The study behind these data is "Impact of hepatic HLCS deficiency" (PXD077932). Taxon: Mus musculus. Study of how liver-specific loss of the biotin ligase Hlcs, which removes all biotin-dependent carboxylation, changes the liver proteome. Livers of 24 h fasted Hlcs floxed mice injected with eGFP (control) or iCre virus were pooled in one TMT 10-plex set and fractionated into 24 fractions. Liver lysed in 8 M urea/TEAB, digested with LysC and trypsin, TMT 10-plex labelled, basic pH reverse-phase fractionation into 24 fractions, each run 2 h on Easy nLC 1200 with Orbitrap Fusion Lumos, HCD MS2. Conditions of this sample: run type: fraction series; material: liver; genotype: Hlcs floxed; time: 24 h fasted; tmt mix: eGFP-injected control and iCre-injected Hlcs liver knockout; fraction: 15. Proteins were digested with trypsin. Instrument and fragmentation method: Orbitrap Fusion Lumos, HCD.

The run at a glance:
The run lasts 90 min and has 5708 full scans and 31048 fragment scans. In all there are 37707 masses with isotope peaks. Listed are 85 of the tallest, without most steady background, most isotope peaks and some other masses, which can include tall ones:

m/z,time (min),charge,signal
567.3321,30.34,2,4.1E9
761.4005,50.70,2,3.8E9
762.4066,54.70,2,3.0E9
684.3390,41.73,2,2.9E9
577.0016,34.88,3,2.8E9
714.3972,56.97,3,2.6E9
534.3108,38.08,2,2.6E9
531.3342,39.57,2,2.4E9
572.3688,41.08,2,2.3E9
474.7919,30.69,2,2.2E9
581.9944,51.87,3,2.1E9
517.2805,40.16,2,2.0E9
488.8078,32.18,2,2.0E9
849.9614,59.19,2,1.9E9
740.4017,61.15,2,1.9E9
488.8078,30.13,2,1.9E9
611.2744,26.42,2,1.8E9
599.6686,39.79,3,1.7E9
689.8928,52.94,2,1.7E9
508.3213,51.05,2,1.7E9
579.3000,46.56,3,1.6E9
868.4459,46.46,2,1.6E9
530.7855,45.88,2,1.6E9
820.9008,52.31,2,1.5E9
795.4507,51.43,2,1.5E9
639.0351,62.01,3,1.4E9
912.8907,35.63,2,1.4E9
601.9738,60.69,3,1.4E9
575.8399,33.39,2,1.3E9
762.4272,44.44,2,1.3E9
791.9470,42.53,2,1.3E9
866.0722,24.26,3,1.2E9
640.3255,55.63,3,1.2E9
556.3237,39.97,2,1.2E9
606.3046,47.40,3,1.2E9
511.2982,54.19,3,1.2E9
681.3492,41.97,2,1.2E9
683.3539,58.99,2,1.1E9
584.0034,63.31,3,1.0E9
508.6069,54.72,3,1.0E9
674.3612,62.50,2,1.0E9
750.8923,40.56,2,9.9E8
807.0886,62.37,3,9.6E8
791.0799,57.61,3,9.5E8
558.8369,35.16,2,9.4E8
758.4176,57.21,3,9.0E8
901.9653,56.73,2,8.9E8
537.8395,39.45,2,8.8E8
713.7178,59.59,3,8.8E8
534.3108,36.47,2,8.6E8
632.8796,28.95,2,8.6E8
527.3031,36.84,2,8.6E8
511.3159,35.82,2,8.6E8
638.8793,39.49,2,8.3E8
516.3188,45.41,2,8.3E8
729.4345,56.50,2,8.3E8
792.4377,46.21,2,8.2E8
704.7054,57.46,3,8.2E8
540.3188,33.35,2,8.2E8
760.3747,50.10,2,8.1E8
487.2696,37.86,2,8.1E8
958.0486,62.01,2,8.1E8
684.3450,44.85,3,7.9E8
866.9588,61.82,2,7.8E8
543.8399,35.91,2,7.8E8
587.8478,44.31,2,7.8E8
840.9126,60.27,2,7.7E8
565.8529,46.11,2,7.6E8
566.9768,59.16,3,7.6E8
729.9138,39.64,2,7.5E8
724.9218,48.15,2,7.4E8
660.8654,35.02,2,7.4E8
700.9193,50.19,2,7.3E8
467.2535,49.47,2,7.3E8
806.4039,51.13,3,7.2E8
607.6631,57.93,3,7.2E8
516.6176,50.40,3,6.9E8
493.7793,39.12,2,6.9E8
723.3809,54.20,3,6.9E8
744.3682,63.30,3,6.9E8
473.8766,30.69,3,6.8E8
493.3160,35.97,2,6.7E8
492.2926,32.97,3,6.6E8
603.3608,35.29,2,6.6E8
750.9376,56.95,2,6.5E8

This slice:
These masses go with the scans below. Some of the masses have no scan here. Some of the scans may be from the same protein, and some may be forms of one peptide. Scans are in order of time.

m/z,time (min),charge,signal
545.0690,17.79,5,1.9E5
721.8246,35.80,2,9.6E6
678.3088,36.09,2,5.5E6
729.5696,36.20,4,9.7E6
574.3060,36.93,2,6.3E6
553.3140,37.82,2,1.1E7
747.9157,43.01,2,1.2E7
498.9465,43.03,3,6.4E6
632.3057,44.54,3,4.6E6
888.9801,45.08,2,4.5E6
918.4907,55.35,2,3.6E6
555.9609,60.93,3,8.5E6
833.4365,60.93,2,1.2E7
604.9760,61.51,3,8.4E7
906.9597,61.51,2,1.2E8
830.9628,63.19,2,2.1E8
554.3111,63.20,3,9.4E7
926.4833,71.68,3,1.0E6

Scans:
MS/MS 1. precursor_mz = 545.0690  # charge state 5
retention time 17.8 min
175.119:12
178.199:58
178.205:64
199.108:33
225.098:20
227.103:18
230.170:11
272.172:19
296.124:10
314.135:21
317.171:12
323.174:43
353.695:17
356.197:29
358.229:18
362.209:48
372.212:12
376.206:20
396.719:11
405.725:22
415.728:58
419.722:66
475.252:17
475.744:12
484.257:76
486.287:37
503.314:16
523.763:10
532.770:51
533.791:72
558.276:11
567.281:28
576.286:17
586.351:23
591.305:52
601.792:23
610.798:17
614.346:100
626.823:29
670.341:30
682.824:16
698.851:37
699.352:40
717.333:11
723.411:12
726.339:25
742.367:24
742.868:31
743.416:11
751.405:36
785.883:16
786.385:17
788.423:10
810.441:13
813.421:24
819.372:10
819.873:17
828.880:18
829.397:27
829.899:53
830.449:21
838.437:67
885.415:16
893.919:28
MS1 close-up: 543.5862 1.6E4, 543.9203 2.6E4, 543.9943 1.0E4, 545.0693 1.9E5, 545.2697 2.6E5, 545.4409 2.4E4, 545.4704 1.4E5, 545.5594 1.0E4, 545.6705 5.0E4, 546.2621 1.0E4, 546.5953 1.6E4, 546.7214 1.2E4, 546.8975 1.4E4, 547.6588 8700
Fragment assignments:
175.119  y1
199.108  internal-PE-28
225.098  internal-HS
227.103  internal-PE
230.170  tag ion
272.172  y2
296.124  internal-SPE-18
314.135  internal-SPE
323.174  y8^3+
356.197  y9^3+
358.229  b1
372.212  y6^2+
376.206  b4^2+
415.728  y7^2+
419.722  b5^2+
475.252  y8-18^2+
475.744  y8-17^2+
484.257  y8^2+
486.287  b2
523.763  b7-18^2+
532.770  b7^2+
533.791  y9^2+
567.281  b8-18^2+
576.286  b8^2+
586.351  a3
591.305  y10^2+
610.798  b9-18^2+
614.346  b3
626.823  y11^2+
670.341  y12^2+
682.824  b11-18^2+
698.851  y13^2+
699.352  y13^2+ M+1
723.411  a4
726.339  b12-18^2+
742.367  y14^2+
742.868  y14^2+ M+1
743.416  y6
751.405  b4
785.883  y15^2+
786.385  y15^2+ M+1
810.441  a5
813.421  y7-17
819.372  b14-18^2+
819.873  b14-18^2+ M+1
829.397  y16^2+
829.899  y16^2+ M+1
830.449  y7
838.437  b5
893.919  y17^2+
Leading candidate: (tmt)-QQQHSPESSSGSADVHSVSERPR (confidence 0.99)
Protein: HECT-type E3 ubiquitin transferase (Herc1, E9PZP8)

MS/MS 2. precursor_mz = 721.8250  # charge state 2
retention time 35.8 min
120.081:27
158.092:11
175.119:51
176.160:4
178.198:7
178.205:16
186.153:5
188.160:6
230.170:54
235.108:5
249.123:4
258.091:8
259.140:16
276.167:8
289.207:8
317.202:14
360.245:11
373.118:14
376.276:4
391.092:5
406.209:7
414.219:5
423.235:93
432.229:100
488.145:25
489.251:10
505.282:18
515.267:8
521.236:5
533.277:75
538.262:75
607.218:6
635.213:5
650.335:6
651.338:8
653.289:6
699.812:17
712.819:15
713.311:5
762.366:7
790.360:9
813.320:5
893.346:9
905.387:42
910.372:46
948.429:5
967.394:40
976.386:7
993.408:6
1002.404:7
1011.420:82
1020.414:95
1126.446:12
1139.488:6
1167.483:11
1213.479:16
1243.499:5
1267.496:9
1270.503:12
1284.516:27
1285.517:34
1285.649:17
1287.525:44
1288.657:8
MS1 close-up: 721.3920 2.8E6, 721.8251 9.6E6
Fragment assignments:
120.081  Imm-F
158.092  y1-17
175.119  y1
230.170  tag ion
249.123  internal-FT
258.091  internal-PC(cam)
259.140  y2-17
276.167  y2
289.207  a1
317.202  b1
373.118  internal-PC(cam)D
391.092  internal-C(cam)DD
406.209  y3-17
414.219  b2-18
423.235  y3
432.229  b2
488.145  internal-PC(cam)DD
505.282  a3
515.267  b3-18
521.236  y4-17
533.277  b3
538.262  y4
635.213  internal-PC(cam)DDF
653.289  y5
712.819  precursor-18^2+
713.311  precursor-17^2+
762.366  a5
790.360  b5
813.320  y6
893.346  y7-17
905.387  b6
910.372  y7
993.408  y8-18
1002.404  b7-18
1011.420  y8
1020.414  b7
1126.446  y9
1139.488  a8
1167.483  b8
Leading candidate: (tmt)-SDTPC(cam)DDFTR (confidence 0.99)
Protein: Progranulin (Grn, P28798)

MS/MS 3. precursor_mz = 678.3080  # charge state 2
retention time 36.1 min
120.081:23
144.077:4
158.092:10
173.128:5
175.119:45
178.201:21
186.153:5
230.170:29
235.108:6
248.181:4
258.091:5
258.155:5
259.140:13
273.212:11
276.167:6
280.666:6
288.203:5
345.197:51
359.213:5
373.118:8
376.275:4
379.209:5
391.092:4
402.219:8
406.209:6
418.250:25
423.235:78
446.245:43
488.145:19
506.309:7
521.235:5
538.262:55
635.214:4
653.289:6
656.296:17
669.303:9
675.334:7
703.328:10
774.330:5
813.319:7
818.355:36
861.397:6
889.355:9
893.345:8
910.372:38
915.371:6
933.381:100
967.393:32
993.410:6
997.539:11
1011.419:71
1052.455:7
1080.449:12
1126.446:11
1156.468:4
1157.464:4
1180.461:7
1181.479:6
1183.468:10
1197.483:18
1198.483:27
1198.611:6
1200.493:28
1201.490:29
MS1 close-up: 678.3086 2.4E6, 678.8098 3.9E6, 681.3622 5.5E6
Against scan 2, the neutral mass is about 87.03 Da lighter. Recurring here: that scan's y1, y2, y3, y4, y5, y6, y7 and y8. Moved by the same mass: scan 2's b2 to 345.197 (b1 here), b3 to 446.245 (b2 here), b5 to 703.328 (b4 here), b6 to 818.355 (b5 here), b7 to 933.381 (b6 here).
Fragment assignments:
120.081  Imm-F
158.092  y1-17
175.119  y1
230.170  tag ion
258.091  internal-PC(cam)
258.155  y2-18
259.140  y2-17
276.167  y2
345.197  b1
373.118  internal-PC(cam)D
391.092  internal-C(cam)DD
406.209  y3-17
418.250  a2
423.235  y3
446.245  b2
488.145  internal-PC(cam)DD
521.235  y4-17
538.262  y4
635.214  internal-PC(cam)DDF
653.289  y5
669.303  precursor-18^2+
675.334  a4
703.328  b4
813.319  y6
818.355  b5
893.345  y7-17
910.372  y7
915.371  b6-18
933.381  b6
993.410  y8-18
1011.419  y8
1052.455  a7
1080.449  b7
Leading candidate: (tmt)-DTPC(cam)DDFTR (confidence 0.99)
Protein: Progranulin (Grn, P28798)

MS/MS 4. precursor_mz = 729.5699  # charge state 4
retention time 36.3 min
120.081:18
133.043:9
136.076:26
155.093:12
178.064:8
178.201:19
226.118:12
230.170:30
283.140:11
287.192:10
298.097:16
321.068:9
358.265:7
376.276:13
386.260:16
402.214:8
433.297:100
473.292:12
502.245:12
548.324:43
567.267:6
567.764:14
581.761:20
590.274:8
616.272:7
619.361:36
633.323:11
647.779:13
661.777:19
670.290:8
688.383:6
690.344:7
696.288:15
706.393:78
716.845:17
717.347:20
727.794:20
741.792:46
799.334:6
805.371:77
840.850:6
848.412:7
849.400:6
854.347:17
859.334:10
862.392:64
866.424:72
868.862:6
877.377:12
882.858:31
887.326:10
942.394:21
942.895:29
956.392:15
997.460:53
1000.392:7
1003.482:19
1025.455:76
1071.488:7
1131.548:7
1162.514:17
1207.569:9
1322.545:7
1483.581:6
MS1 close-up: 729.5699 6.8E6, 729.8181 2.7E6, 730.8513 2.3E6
Fragment assignments:
120.081  Imm-F
133.043  Imm-C(cam)
136.076  Imm-Y
226.118  internal-PQ
230.170  tag ion
283.140  internal-PQG
287.192  b1
298.097  internal-HC(cam)
321.068  internal-C(cam)C(cam)
358.265  a2
376.276  y1
386.260  b2
433.297  y2
473.292  b3
502.245  y7^2+
548.324  y3
567.267  y8-17^2+
567.764  y8-17^2+ M+1
581.761  b9^2+
619.361  y4
633.323  b4
661.777  b10^2+
688.383  y5-18
690.344  b5
706.393  y5
716.845  y11^2+
717.347  y11^2+ M+1
741.792  b11^2+
805.371  b6
848.412  y6-18
849.400  y6-17
854.347  b13^2+
862.392  b7
866.424  y6
882.858  b14^2+
956.392  b15^2+
997.460  a8
1003.482  y7
1025.455  b8
1162.514  b9
1207.569  y9
1322.545  b10
Leading candidate: (tmt)-GVSC(cam)GDGYHC(cam)C(cam)PQGFHC(cam)SADGK(tmt) via the M+1 peak (confidence 0.99)
Protein: Progranulin (Grn, P28798)

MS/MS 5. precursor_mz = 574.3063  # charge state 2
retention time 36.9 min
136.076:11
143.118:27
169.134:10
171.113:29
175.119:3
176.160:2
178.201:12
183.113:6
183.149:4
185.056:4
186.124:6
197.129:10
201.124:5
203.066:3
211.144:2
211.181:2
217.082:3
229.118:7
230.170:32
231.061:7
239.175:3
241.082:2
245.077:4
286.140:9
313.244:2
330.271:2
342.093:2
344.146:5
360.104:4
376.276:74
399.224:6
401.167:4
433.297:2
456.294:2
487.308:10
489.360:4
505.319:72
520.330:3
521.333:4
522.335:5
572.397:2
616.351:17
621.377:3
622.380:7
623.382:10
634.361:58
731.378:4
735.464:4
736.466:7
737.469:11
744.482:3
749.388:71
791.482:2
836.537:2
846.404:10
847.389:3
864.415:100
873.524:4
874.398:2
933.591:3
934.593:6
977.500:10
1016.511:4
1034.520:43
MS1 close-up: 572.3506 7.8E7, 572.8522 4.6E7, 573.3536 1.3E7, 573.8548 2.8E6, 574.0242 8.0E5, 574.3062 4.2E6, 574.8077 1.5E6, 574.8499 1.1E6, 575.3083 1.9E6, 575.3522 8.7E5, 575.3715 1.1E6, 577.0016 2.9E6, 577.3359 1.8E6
Fragment assignments:
143.118  a2
171.113  b2
201.124  internal-LD-28
203.066  internal-DD-28
217.082  internal-DE-28
229.118  internal-LD
230.170  tag ion
231.061  internal-DD
245.077  internal-DE
286.140  internal-GLD
342.093  internal-DDE-18
344.146  internal-LDD
360.104  internal-DDE
376.276  y1
399.224  b4
401.167  internal-GLDD
487.308  y2-18
505.319  y2
616.351  y3-18
634.361  y3
731.378  y4-18
749.388  y4
846.404  y5-18
847.389  y5-17
864.415  y5
977.500  y6
1016.511  y7-18
1034.520  y7
Leading candidate: IGLDDEEK(tmt) (confidence 0.99)
Protein: Unconventional myosin-VI (Myo6, Q64331)

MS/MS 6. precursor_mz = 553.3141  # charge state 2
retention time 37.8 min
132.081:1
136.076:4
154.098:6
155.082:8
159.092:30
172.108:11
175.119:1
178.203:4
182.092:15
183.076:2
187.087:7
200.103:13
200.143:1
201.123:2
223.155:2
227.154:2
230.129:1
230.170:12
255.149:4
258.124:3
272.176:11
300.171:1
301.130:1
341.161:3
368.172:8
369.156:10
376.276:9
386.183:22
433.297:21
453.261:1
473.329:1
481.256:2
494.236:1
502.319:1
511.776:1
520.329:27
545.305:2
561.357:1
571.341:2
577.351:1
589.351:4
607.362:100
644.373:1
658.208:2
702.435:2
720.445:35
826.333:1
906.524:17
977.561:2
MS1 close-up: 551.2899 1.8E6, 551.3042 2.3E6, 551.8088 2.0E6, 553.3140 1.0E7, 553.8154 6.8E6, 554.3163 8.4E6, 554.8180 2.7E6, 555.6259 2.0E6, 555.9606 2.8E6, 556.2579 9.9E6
Fragment assignments:
159.092  Imm-W
172.108  a2
182.092  b2-18
183.076  b2-17
200.103  b2
201.123  internal-IS
230.129  internal-AW-28
230.170  tag ion
258.124  internal-AW
272.176  internal-WI-28
300.171  internal-WI
368.172  b3-18
369.156  b3-17
376.276  y1
386.183  b3
433.297  y2
481.256  b4-18
502.319  y3-18
520.329  y3
589.351  y4-18
607.362  y4
702.435  y5-18
720.445  y5
906.524  y6
977.561  y7
Leading candidate: QAWISSGK(tmt) (confidence 0.99)
Protein: Copper homeostasis protein cutC homolog (Cutc, Q9D8X1)

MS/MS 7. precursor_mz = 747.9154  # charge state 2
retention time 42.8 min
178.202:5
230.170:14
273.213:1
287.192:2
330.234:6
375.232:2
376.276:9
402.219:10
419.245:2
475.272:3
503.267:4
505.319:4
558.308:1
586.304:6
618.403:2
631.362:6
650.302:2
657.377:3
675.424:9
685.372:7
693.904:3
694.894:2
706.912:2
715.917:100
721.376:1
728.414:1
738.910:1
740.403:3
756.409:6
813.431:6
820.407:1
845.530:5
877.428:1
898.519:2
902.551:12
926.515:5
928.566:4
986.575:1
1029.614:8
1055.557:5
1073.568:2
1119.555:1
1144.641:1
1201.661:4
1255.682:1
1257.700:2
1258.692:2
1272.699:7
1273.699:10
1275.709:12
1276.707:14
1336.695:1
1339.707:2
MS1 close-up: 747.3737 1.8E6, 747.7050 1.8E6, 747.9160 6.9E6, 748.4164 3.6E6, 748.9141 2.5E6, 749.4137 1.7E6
Fragment assignments:
230.170  tag ion
287.192  b1
376.276  y1
402.219  b2
475.272  a3
503.267  b3
505.319  y2
586.304  b4-64
618.403  y3
650.302  b4
675.424  y4
685.372  b5-64
715.917  precursor-64^2+
738.910  precursor-18^2+
756.409  b6-64
813.431  b7-64
820.407  b6
845.530  y6
877.428  b7
926.515  b8-64
928.566  y7-64
1029.614  y8-64
1055.557  b9-64
1119.555  b9
1144.641  y9-64
Leading candidate: (tmt)-GDTM(ox)VAGLEK(tmt) (confidence 0.99)
Protein: Progranulin (Grn, P28798)

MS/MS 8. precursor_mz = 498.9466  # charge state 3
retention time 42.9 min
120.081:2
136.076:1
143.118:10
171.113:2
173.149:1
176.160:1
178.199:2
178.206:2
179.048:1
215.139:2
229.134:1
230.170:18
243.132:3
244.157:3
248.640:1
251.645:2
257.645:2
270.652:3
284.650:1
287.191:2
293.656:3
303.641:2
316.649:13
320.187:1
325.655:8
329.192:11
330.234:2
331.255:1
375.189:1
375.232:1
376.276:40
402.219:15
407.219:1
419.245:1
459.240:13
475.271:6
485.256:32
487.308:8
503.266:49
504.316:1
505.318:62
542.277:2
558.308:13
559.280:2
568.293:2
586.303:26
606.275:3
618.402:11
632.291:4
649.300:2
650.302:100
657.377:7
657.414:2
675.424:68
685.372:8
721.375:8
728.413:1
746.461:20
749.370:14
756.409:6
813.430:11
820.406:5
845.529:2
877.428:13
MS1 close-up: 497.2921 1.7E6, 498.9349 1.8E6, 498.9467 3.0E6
Same neutral mass as scan 7, at another charge and at about the same time. Recurring here: that scan's b4, b6, b7, y1, y2, y3, y4 and y6.
Fragment assignments:
143.118  internal-VA-28
171.113  internal-VA
215.139  internal-LE-28
230.170  tag ion
243.132  internal-LE
244.157  y2-18^2+
287.191  b1
376.276  y1
402.219  b2
475.271  a3
485.256  b3-18
487.308  y2-18
503.266  b3
505.318  y2
586.303  b4-64
618.402  y3
632.291  b4-18
650.302  b4
657.414  y4-18
675.424  y4
685.372  b5-64
721.375  a5
746.461  y5
749.370  b5
756.409  b6-64
813.430  b7-64
820.406  b6
845.529  y6
877.428  b7
Leading candidate: (tmt)-GDTM(ox)VAGLEK(tmt) (confidence 0.99)
Protein: Progranulin (Grn, P28798)

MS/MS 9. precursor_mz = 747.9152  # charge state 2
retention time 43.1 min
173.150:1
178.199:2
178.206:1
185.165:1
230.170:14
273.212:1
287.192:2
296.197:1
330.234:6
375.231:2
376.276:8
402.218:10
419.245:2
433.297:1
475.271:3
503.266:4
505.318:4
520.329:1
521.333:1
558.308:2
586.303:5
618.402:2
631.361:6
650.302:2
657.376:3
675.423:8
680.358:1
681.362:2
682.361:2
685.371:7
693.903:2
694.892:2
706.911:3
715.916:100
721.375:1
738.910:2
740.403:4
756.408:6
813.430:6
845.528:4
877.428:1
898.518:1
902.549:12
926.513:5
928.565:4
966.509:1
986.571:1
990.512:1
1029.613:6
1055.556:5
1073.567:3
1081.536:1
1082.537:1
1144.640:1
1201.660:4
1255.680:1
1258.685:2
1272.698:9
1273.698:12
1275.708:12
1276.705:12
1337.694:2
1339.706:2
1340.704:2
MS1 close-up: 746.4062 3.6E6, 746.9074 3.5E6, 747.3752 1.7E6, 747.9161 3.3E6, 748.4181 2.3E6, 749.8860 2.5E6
Same precursor as scan 7 and at about the same time. The peaks in common include that scan's b3, b4, b7, y1, y2, y3, y4 and y6.
Fragment assignments:
230.170  tag ion
287.192  b1
376.276  y1
402.218  b2
475.271  a3
503.266  b3
505.318  y2
586.303  b4-64
618.402  y3
650.302  b4
675.423  y4
685.371  b5-64
715.916  precursor-64^2+
738.910  precursor-18^2+
756.408  b6-64
813.430  b7-64
845.528  y6
877.428  b7
926.513  b8-64
928.565  y7-64
990.512  b8
1029.613  y8-64
1055.556  b9-64
1144.640  y9-64
Leading candidate: (tmt)-GDTM(ox)VAGLEK(tmt) (confidence 0.99)
Protein: Progranulin (Grn, P28798)

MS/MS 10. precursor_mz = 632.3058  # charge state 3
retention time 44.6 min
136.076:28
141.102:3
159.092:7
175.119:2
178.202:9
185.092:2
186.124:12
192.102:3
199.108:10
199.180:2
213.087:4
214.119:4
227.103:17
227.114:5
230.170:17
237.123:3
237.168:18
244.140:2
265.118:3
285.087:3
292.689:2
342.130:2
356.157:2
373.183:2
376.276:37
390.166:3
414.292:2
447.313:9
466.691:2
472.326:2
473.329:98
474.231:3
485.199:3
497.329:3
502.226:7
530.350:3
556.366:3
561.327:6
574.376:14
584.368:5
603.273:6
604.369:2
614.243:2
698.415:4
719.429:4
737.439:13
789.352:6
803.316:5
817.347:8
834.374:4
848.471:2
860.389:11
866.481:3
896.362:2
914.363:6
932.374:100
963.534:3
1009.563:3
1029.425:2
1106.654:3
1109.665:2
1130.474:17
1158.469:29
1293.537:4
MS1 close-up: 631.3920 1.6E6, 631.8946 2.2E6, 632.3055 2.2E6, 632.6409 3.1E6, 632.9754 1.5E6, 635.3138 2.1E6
Fragment assignments:
136.076  Imm-Y
159.092  Imm-W
185.092  internal-DP-28
199.108  internal-TP
213.087  internal-DP
227.103  internal-PE
227.114  b2-17
230.170  tag ion
237.123  internal-YT-28
237.168  y2^2+
244.140  b2
265.118  internal-YT
342.130  internal-DPE
356.157  b3-17
373.183  b3
376.276  y1
390.166  internal-PEY
466.691  b7^2+
473.329  y2
474.231  a4
485.199  b4-17
502.226  b4
556.366  y3-18
574.376  y3
614.243  b5-17
719.429  y4-18
737.439  y4
789.352  a6
817.347  b6
848.471  y5-18
866.481  y5
914.363  b7-18
932.374  b7
963.534  y6
1029.425  b8
1130.474  a9
1158.469  b9
Leading candidate: SREEEWDPEYTPK(tmt) (confidence 0.99)
Protein: Thyroid hormone receptor-associated protein 3 (Thrap3, Q569Z6)

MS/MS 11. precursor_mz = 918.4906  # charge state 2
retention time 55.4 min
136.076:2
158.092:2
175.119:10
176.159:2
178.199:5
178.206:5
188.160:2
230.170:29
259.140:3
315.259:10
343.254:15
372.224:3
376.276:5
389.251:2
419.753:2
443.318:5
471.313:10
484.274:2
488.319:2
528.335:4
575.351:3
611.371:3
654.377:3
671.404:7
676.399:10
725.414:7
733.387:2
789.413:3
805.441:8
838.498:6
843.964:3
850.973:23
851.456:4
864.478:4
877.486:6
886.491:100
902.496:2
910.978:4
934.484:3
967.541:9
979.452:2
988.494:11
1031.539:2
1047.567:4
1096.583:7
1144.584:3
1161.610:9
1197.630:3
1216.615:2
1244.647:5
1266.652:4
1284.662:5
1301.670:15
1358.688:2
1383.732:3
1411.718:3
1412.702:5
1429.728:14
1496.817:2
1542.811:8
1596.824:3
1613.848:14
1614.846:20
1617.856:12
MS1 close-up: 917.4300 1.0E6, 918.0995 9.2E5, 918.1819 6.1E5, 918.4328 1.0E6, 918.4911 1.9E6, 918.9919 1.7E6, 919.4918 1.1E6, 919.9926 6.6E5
Fragment assignments:
158.092  y1-17
175.119  y1
230.170  tag ion
259.140  y2-17
315.259  a1
343.254  b1
372.224  y3-17
389.251  y3
443.318  a2
471.313  b2
488.319  y4
528.335  b3
575.351  y5
611.371  b4-64
676.399  y6
725.414  b5-64
789.413  b5
805.441  y7
838.498  b6-64
886.491  precursor-64^2+
902.496  b6
934.484  y8
967.541  b7-64
1031.539  b7
1047.567  y9
1096.583  b8-64
1144.584  y10-17
1161.610  y10
1197.630  b9-64
1244.647  y11-64
1284.662  b10-64
1301.670  y12-64
1383.732  b11-64
1429.728  b11-18
1496.817  b12-64
1542.811  b12-18
Leading candidate: (tmt)-LQGM(ox)NLEETSVLTR (confidence 0.99)
Protein: Thymidine phosphorylase (Tymp, Q99N42)

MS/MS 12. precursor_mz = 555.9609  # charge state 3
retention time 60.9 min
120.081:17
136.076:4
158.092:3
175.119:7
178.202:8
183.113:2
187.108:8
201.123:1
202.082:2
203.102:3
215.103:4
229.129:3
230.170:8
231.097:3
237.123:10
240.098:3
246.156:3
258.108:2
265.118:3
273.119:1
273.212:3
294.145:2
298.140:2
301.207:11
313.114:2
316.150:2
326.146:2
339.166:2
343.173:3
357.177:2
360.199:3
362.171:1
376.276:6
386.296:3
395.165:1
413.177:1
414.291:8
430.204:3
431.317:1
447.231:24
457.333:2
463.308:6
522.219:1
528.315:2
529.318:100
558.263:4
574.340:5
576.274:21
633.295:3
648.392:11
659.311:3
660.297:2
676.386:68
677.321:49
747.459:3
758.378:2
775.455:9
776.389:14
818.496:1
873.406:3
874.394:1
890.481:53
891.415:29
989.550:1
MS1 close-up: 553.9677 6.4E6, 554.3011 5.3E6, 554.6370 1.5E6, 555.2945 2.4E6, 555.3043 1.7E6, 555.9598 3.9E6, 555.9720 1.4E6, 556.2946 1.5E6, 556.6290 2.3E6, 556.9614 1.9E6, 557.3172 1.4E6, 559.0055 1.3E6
Fragment assignments:
120.081  Imm-F
158.092  y1-17
175.119  y1
183.113  internal-VT-18
187.108  internal-VD-28
201.123  internal-VT
202.082  internal-SN
203.102  internal-TE-28
215.103  internal-VD
229.129  y2-17
230.170  tag ion
231.097  internal-TE
246.156  y2
273.119  internal-SNA
273.212  a1
298.140  internal-DVT-18
301.207  b1
316.150  internal-DVT
339.166  y6^2+
343.173  y3-17
360.199  y3
362.171  internal-DFV
386.296  a2
414.291  b2
430.204  y4-17
447.231  y4
529.318  b3
558.263  y5-18
576.274  y5
648.392  a4
659.311  y6-18
660.297  y6-17
676.386  b4
677.321  y6
747.459  a5
758.378  y7-18
775.455  b5
776.389  y7
873.406  y8-18
874.394  y8-17
890.481  b6
891.415  y8
989.550  b7
Leading candidate: (tmt)-AIDFVDVTESNAR (confidence 0.99)
Protein: Glutamine amidotransferase-like class 1 domain-containing protein 1 (Gatd1, Q8BFQ8)

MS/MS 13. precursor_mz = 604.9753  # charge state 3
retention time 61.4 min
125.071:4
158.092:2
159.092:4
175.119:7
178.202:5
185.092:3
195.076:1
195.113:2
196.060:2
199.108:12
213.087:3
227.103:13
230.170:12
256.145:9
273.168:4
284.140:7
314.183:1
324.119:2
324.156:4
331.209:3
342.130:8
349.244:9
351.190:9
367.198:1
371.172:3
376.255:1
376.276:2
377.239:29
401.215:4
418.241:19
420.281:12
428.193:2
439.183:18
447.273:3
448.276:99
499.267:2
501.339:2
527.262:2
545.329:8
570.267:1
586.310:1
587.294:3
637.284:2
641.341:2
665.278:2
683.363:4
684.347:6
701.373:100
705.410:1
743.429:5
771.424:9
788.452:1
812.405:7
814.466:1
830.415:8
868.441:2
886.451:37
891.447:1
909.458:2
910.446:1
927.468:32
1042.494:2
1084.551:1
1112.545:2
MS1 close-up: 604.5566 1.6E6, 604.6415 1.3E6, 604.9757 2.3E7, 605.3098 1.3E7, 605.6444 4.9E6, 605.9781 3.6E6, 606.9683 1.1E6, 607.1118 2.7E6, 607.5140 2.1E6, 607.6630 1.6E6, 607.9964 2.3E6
Fragment assignments:
158.092  y1-17
159.092  Imm-W
175.119  y1
185.092  internal-DP-28
195.113  internal-PP
199.108  internal-PE-28
213.087  internal-DP
227.103  internal-PE
230.170  tag ion
256.145  internal-PW-28
284.140  internal-PW
314.183  y3-17
324.119  internal-PED-18
324.156  internal-PPE
331.209  y3
342.130  internal-PED
349.244  a1
351.190  y6^2+
371.172  internal-PWS
377.239  b1
401.215  y4-17
418.241  y4
420.281  a2
428.193  internal-PWSG
439.183  internal-PPED
448.276  b2
527.262  internal-PWSGV
545.329  b3
586.310  y5-18
587.294  y5-17
665.278  internal-PPEDPE
683.363  y6-18
684.347  y6-17
701.373  y6
743.429  a5
771.424  b5
812.405  y7-18
830.415  y7
868.441  b6-18
886.451  b6
909.458  y8-18
910.446  y8-17
927.468  y8
1042.494  y9
1084.551  a8
1112.545  b8
Leading candidate: (tmt)-FAPPEDPEPWSGVR (confidence 0.99)
Protein: Pyrethroid hydrolase Ces2a (Ces2a, Q8QZR3)

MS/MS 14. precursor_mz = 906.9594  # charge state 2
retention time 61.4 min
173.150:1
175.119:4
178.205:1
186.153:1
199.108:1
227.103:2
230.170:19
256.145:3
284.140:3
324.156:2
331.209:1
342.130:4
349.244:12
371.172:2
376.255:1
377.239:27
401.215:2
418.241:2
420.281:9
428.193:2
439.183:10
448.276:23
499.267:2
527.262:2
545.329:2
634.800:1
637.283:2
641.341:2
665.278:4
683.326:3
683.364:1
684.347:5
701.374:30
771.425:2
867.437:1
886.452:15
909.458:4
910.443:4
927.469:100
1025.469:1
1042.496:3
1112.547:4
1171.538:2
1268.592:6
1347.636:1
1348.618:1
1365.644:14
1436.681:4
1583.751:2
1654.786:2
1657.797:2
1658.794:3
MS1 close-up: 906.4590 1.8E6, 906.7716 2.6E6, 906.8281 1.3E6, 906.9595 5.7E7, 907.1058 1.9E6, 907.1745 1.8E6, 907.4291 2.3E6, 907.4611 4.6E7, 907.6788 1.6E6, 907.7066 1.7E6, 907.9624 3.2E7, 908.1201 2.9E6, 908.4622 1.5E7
The same neutral mass as scan 13, in a different charge state and at about the same time. Recurring here: scan 13's b6, b8, y1, y3, y4, y6, y8 and y9.
Fragment assignments:
175.119  y1
199.108  internal-PE-28
227.103  internal-PE
230.170  tag ion
256.145  internal-PW-28
284.140  internal-PW
324.156  internal-PPE
331.209  y3
342.130  internal-PED
349.244  a1
371.172  internal-PWS
377.239  b1
401.215  y4-17
418.241  y4
420.281  a2
428.193  internal-PWSG
439.183  internal-PPED
448.276  b2
527.262  internal-PWSGV
545.329  b3
634.800  y11^2+
665.278  internal-PPEDPE
683.326  y12^2+
683.364  y6-18
684.347  y6-17
701.374  y6
771.425  b5
886.452  b6
909.458  y8-18
910.443  y8-17
927.469  y8
1025.469  y9-17
1042.496  y9
1112.547  b8
1171.538  y10
1268.592  y11
1347.636  y12-18
1348.618  y12-17
1365.644  y12
1436.681  y13
Leading candidate: (tmt)-FAPPEDPEPWSGVR (confidence 0.99)
Protein: Pyrethroid hydrolase Ces2a (Ces2a, Q8QZR3)

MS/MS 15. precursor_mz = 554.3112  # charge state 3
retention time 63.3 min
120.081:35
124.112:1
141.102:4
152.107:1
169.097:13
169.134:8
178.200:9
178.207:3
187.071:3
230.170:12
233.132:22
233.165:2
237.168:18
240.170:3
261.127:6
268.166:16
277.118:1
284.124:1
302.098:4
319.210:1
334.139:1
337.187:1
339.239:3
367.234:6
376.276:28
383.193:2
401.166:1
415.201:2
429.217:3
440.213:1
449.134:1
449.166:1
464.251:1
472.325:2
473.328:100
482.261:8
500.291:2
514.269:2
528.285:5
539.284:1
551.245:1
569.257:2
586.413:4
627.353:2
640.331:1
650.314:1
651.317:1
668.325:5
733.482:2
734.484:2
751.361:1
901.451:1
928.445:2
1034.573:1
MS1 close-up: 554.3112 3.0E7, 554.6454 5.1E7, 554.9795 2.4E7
Fragment assignments:
120.081  Imm-F
141.102  internal-PA-28
169.097  internal-PA
187.071  internal-GE
230.170  tag ion
233.132  a2
237.168  y2^2+
261.127  b2
268.166  internal-PAV
277.118  internal-EF
302.098  internal-DGE
334.139  internal-GEF
367.234  internal-PAVV
376.276  y1
401.166  internal-VDGE
429.217  b4
449.166  internal-DGEF
473.328  y2
482.261  internal-PAVVD
500.291  a5
528.285  b5
539.284  internal-PAVVDG
586.413  y3
627.353  b6
733.482  y4
928.445  b9
1034.573  y7
Leading candidate: M(ox)IPAVVDGEFLPK(tmt) (confidence 0.99)
Protein: Pyrethroid hydrolase Ces2a (Ces2a, Q8QZR3)

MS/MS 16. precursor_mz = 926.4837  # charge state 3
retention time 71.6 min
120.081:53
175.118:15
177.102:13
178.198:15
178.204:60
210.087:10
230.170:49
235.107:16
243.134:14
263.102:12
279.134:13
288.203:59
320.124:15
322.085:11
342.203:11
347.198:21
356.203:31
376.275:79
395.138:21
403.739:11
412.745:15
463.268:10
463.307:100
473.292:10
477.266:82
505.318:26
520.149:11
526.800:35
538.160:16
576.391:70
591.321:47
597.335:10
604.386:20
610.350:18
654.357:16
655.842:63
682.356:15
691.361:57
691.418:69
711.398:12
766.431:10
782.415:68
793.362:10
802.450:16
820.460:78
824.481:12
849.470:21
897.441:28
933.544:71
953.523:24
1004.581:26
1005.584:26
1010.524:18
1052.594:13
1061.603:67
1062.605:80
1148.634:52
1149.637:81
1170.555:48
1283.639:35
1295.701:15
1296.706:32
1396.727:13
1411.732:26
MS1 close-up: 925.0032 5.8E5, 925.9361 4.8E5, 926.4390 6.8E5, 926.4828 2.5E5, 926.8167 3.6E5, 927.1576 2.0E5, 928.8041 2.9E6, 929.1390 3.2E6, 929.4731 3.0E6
Fragment assignments:
175.118  y1
230.170  tag ion
288.203  y2
342.203  internal-LEV
347.198  b5-18^2+
356.203  b5^2+
403.739  b6-18^2+
412.745  b6^2+
473.292  b3
477.266  b7^2+
526.800  b8^2+
591.321  b9^2+
597.335  y5
610.350  b4
654.357  y6
655.842  b10^2+
682.356  b11-18^2+
691.361  b11^2+
711.398  b5
782.415  y8
824.481  b6
897.441  y9
953.523  b7
1010.524  y10
1052.594  b8
1170.555  y11
1283.639  y12
1396.727  y13
Leading candidate: (tmt)-SVGHTLEVEEALLC(cam)LDGAGPPDLR (confidence 0.99)
Protein: Thymidine phosphorylase (Tymp, Q99N42)

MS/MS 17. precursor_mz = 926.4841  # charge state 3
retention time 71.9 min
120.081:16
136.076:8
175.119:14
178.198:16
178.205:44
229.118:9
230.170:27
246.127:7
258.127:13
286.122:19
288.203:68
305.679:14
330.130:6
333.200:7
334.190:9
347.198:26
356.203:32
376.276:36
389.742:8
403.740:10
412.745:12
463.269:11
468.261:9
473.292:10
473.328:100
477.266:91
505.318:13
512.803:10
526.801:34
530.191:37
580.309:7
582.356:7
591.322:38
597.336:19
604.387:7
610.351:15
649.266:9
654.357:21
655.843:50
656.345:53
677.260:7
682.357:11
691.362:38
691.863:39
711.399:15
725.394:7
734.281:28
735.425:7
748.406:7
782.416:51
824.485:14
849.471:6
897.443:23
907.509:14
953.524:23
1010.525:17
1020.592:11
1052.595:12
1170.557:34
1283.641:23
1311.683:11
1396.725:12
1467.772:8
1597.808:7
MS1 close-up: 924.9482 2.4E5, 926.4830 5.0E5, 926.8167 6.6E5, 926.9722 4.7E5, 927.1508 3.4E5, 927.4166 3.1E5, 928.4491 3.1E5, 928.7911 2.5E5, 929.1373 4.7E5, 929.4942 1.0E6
The same precursor as scan 16 and at about the same time. The peaks in common include scan 16's y5, y6, y8, y9, y10, y11, y12 and y13.
Fragment assignments:
175.119  y1
229.118  internal-EV
230.170  tag ion
288.203  y2
305.679  b4^2+
330.130  internal-EEA
347.198  b5-18^2+
356.203  b5^2+
403.740  b6-18^2+
412.745  b6^2+
468.261  b7-18^2+
473.292  b3
477.266  b7^2+
526.801  b8^2+
580.309  y5-17
582.356  a4
591.322  b9^2+
597.336  y5
610.351  b4
654.357  y6
655.843  b10^2+
656.345  b10^2+ M+1
682.357  b11-18^2+
691.362  b11^2+
691.863  b11^2+ M+1
711.399  b5
725.394  y7
782.416  y8
824.485  b6
897.443  y9
953.524  b7
1010.525  y10
1052.595  b8
1170.557  y11
1283.641  y12
1396.725  y13
1467.772  y14
Leading candidate: (tmt)-SVGHTLEVEEALLC(cam)LDGAGPPDLR (confidence 0.99)
Protein: Thymidine phosphorylase (Tymp, Q99N42)

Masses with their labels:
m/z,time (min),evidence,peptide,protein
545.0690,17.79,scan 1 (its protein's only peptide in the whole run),(tmt)-QQQHSPESSSGSADVHSVSERPR,Herc1 (rests on one peptide)
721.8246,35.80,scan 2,(tmt)-SDTPC(cam)DDFTR,Grn
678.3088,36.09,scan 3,(tmt)-DTPC(cam)DDFTR,Grn
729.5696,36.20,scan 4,(tmt)-GVSC(cam)GDGYHC(cam)C(cam)PQGFHC(cam)SADGK(tmt) via the M+1 peak,Grn
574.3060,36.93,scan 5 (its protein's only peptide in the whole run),IGLDDEEK(tmt),Myo6 (rests on one peptide)
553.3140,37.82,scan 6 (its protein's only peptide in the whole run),QAWISSGK(tmt),Cutc (rests on one peptide)
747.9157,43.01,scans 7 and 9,(tmt)-GDTM(ox)VAGLEK(tmt),Grn
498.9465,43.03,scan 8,(tmt)-GDTM(ox)VAGLEK(tmt),Grn
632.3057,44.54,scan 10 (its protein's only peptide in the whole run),SREEEWDPEYTPK(tmt),Thrap3 (rests on one peptide)
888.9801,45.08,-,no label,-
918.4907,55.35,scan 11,(tmt)-LQGM(ox)NLEETSVLTR,Tymp
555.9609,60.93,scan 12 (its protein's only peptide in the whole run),(tmt)-AIDFVDVTESNAR,Gatd1 (rests on one peptide)
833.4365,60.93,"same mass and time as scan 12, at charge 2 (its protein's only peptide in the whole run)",(tmt)-AIDFVDVTESNAR,Gatd1 (rests on one peptide)
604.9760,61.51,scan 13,(tmt)-FAPPEDPEPWSGVR,Ces2a
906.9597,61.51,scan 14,(tmt)-FAPPEDPEPWSGVR,Ces2a
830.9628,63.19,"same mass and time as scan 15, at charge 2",M(ox)IPAVVDGEFLPK(tmt),Ces2a
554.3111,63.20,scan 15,M(ox)IPAVVDGEFLPK(tmt),Ces2a
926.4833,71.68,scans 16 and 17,(tmt)-SVGHTLEVEEALLC(cam)LDGAGPPDLR,Tymp

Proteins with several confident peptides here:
- Scans 2, 3, 4, 7, 8 and 9: 4 peptides of Progranulin (Grn, P28798). These scans cover residues 89-110, 360-369 and 417-426 of its 589 residues.
- Scans 11, 16 and 17: 2 peptides of Thymidine phosphorylase (Tymp, Q99N42). These scans cover residues 66-79 and 266-289 of its 471 residues.
- Scans 13, 14 and 15: 2 peptides of Pyrethroid hydrolase Ces2a (Ces2a, Q8QZR3). These scans cover residues 73-86 and 308-320 of its 558 residues.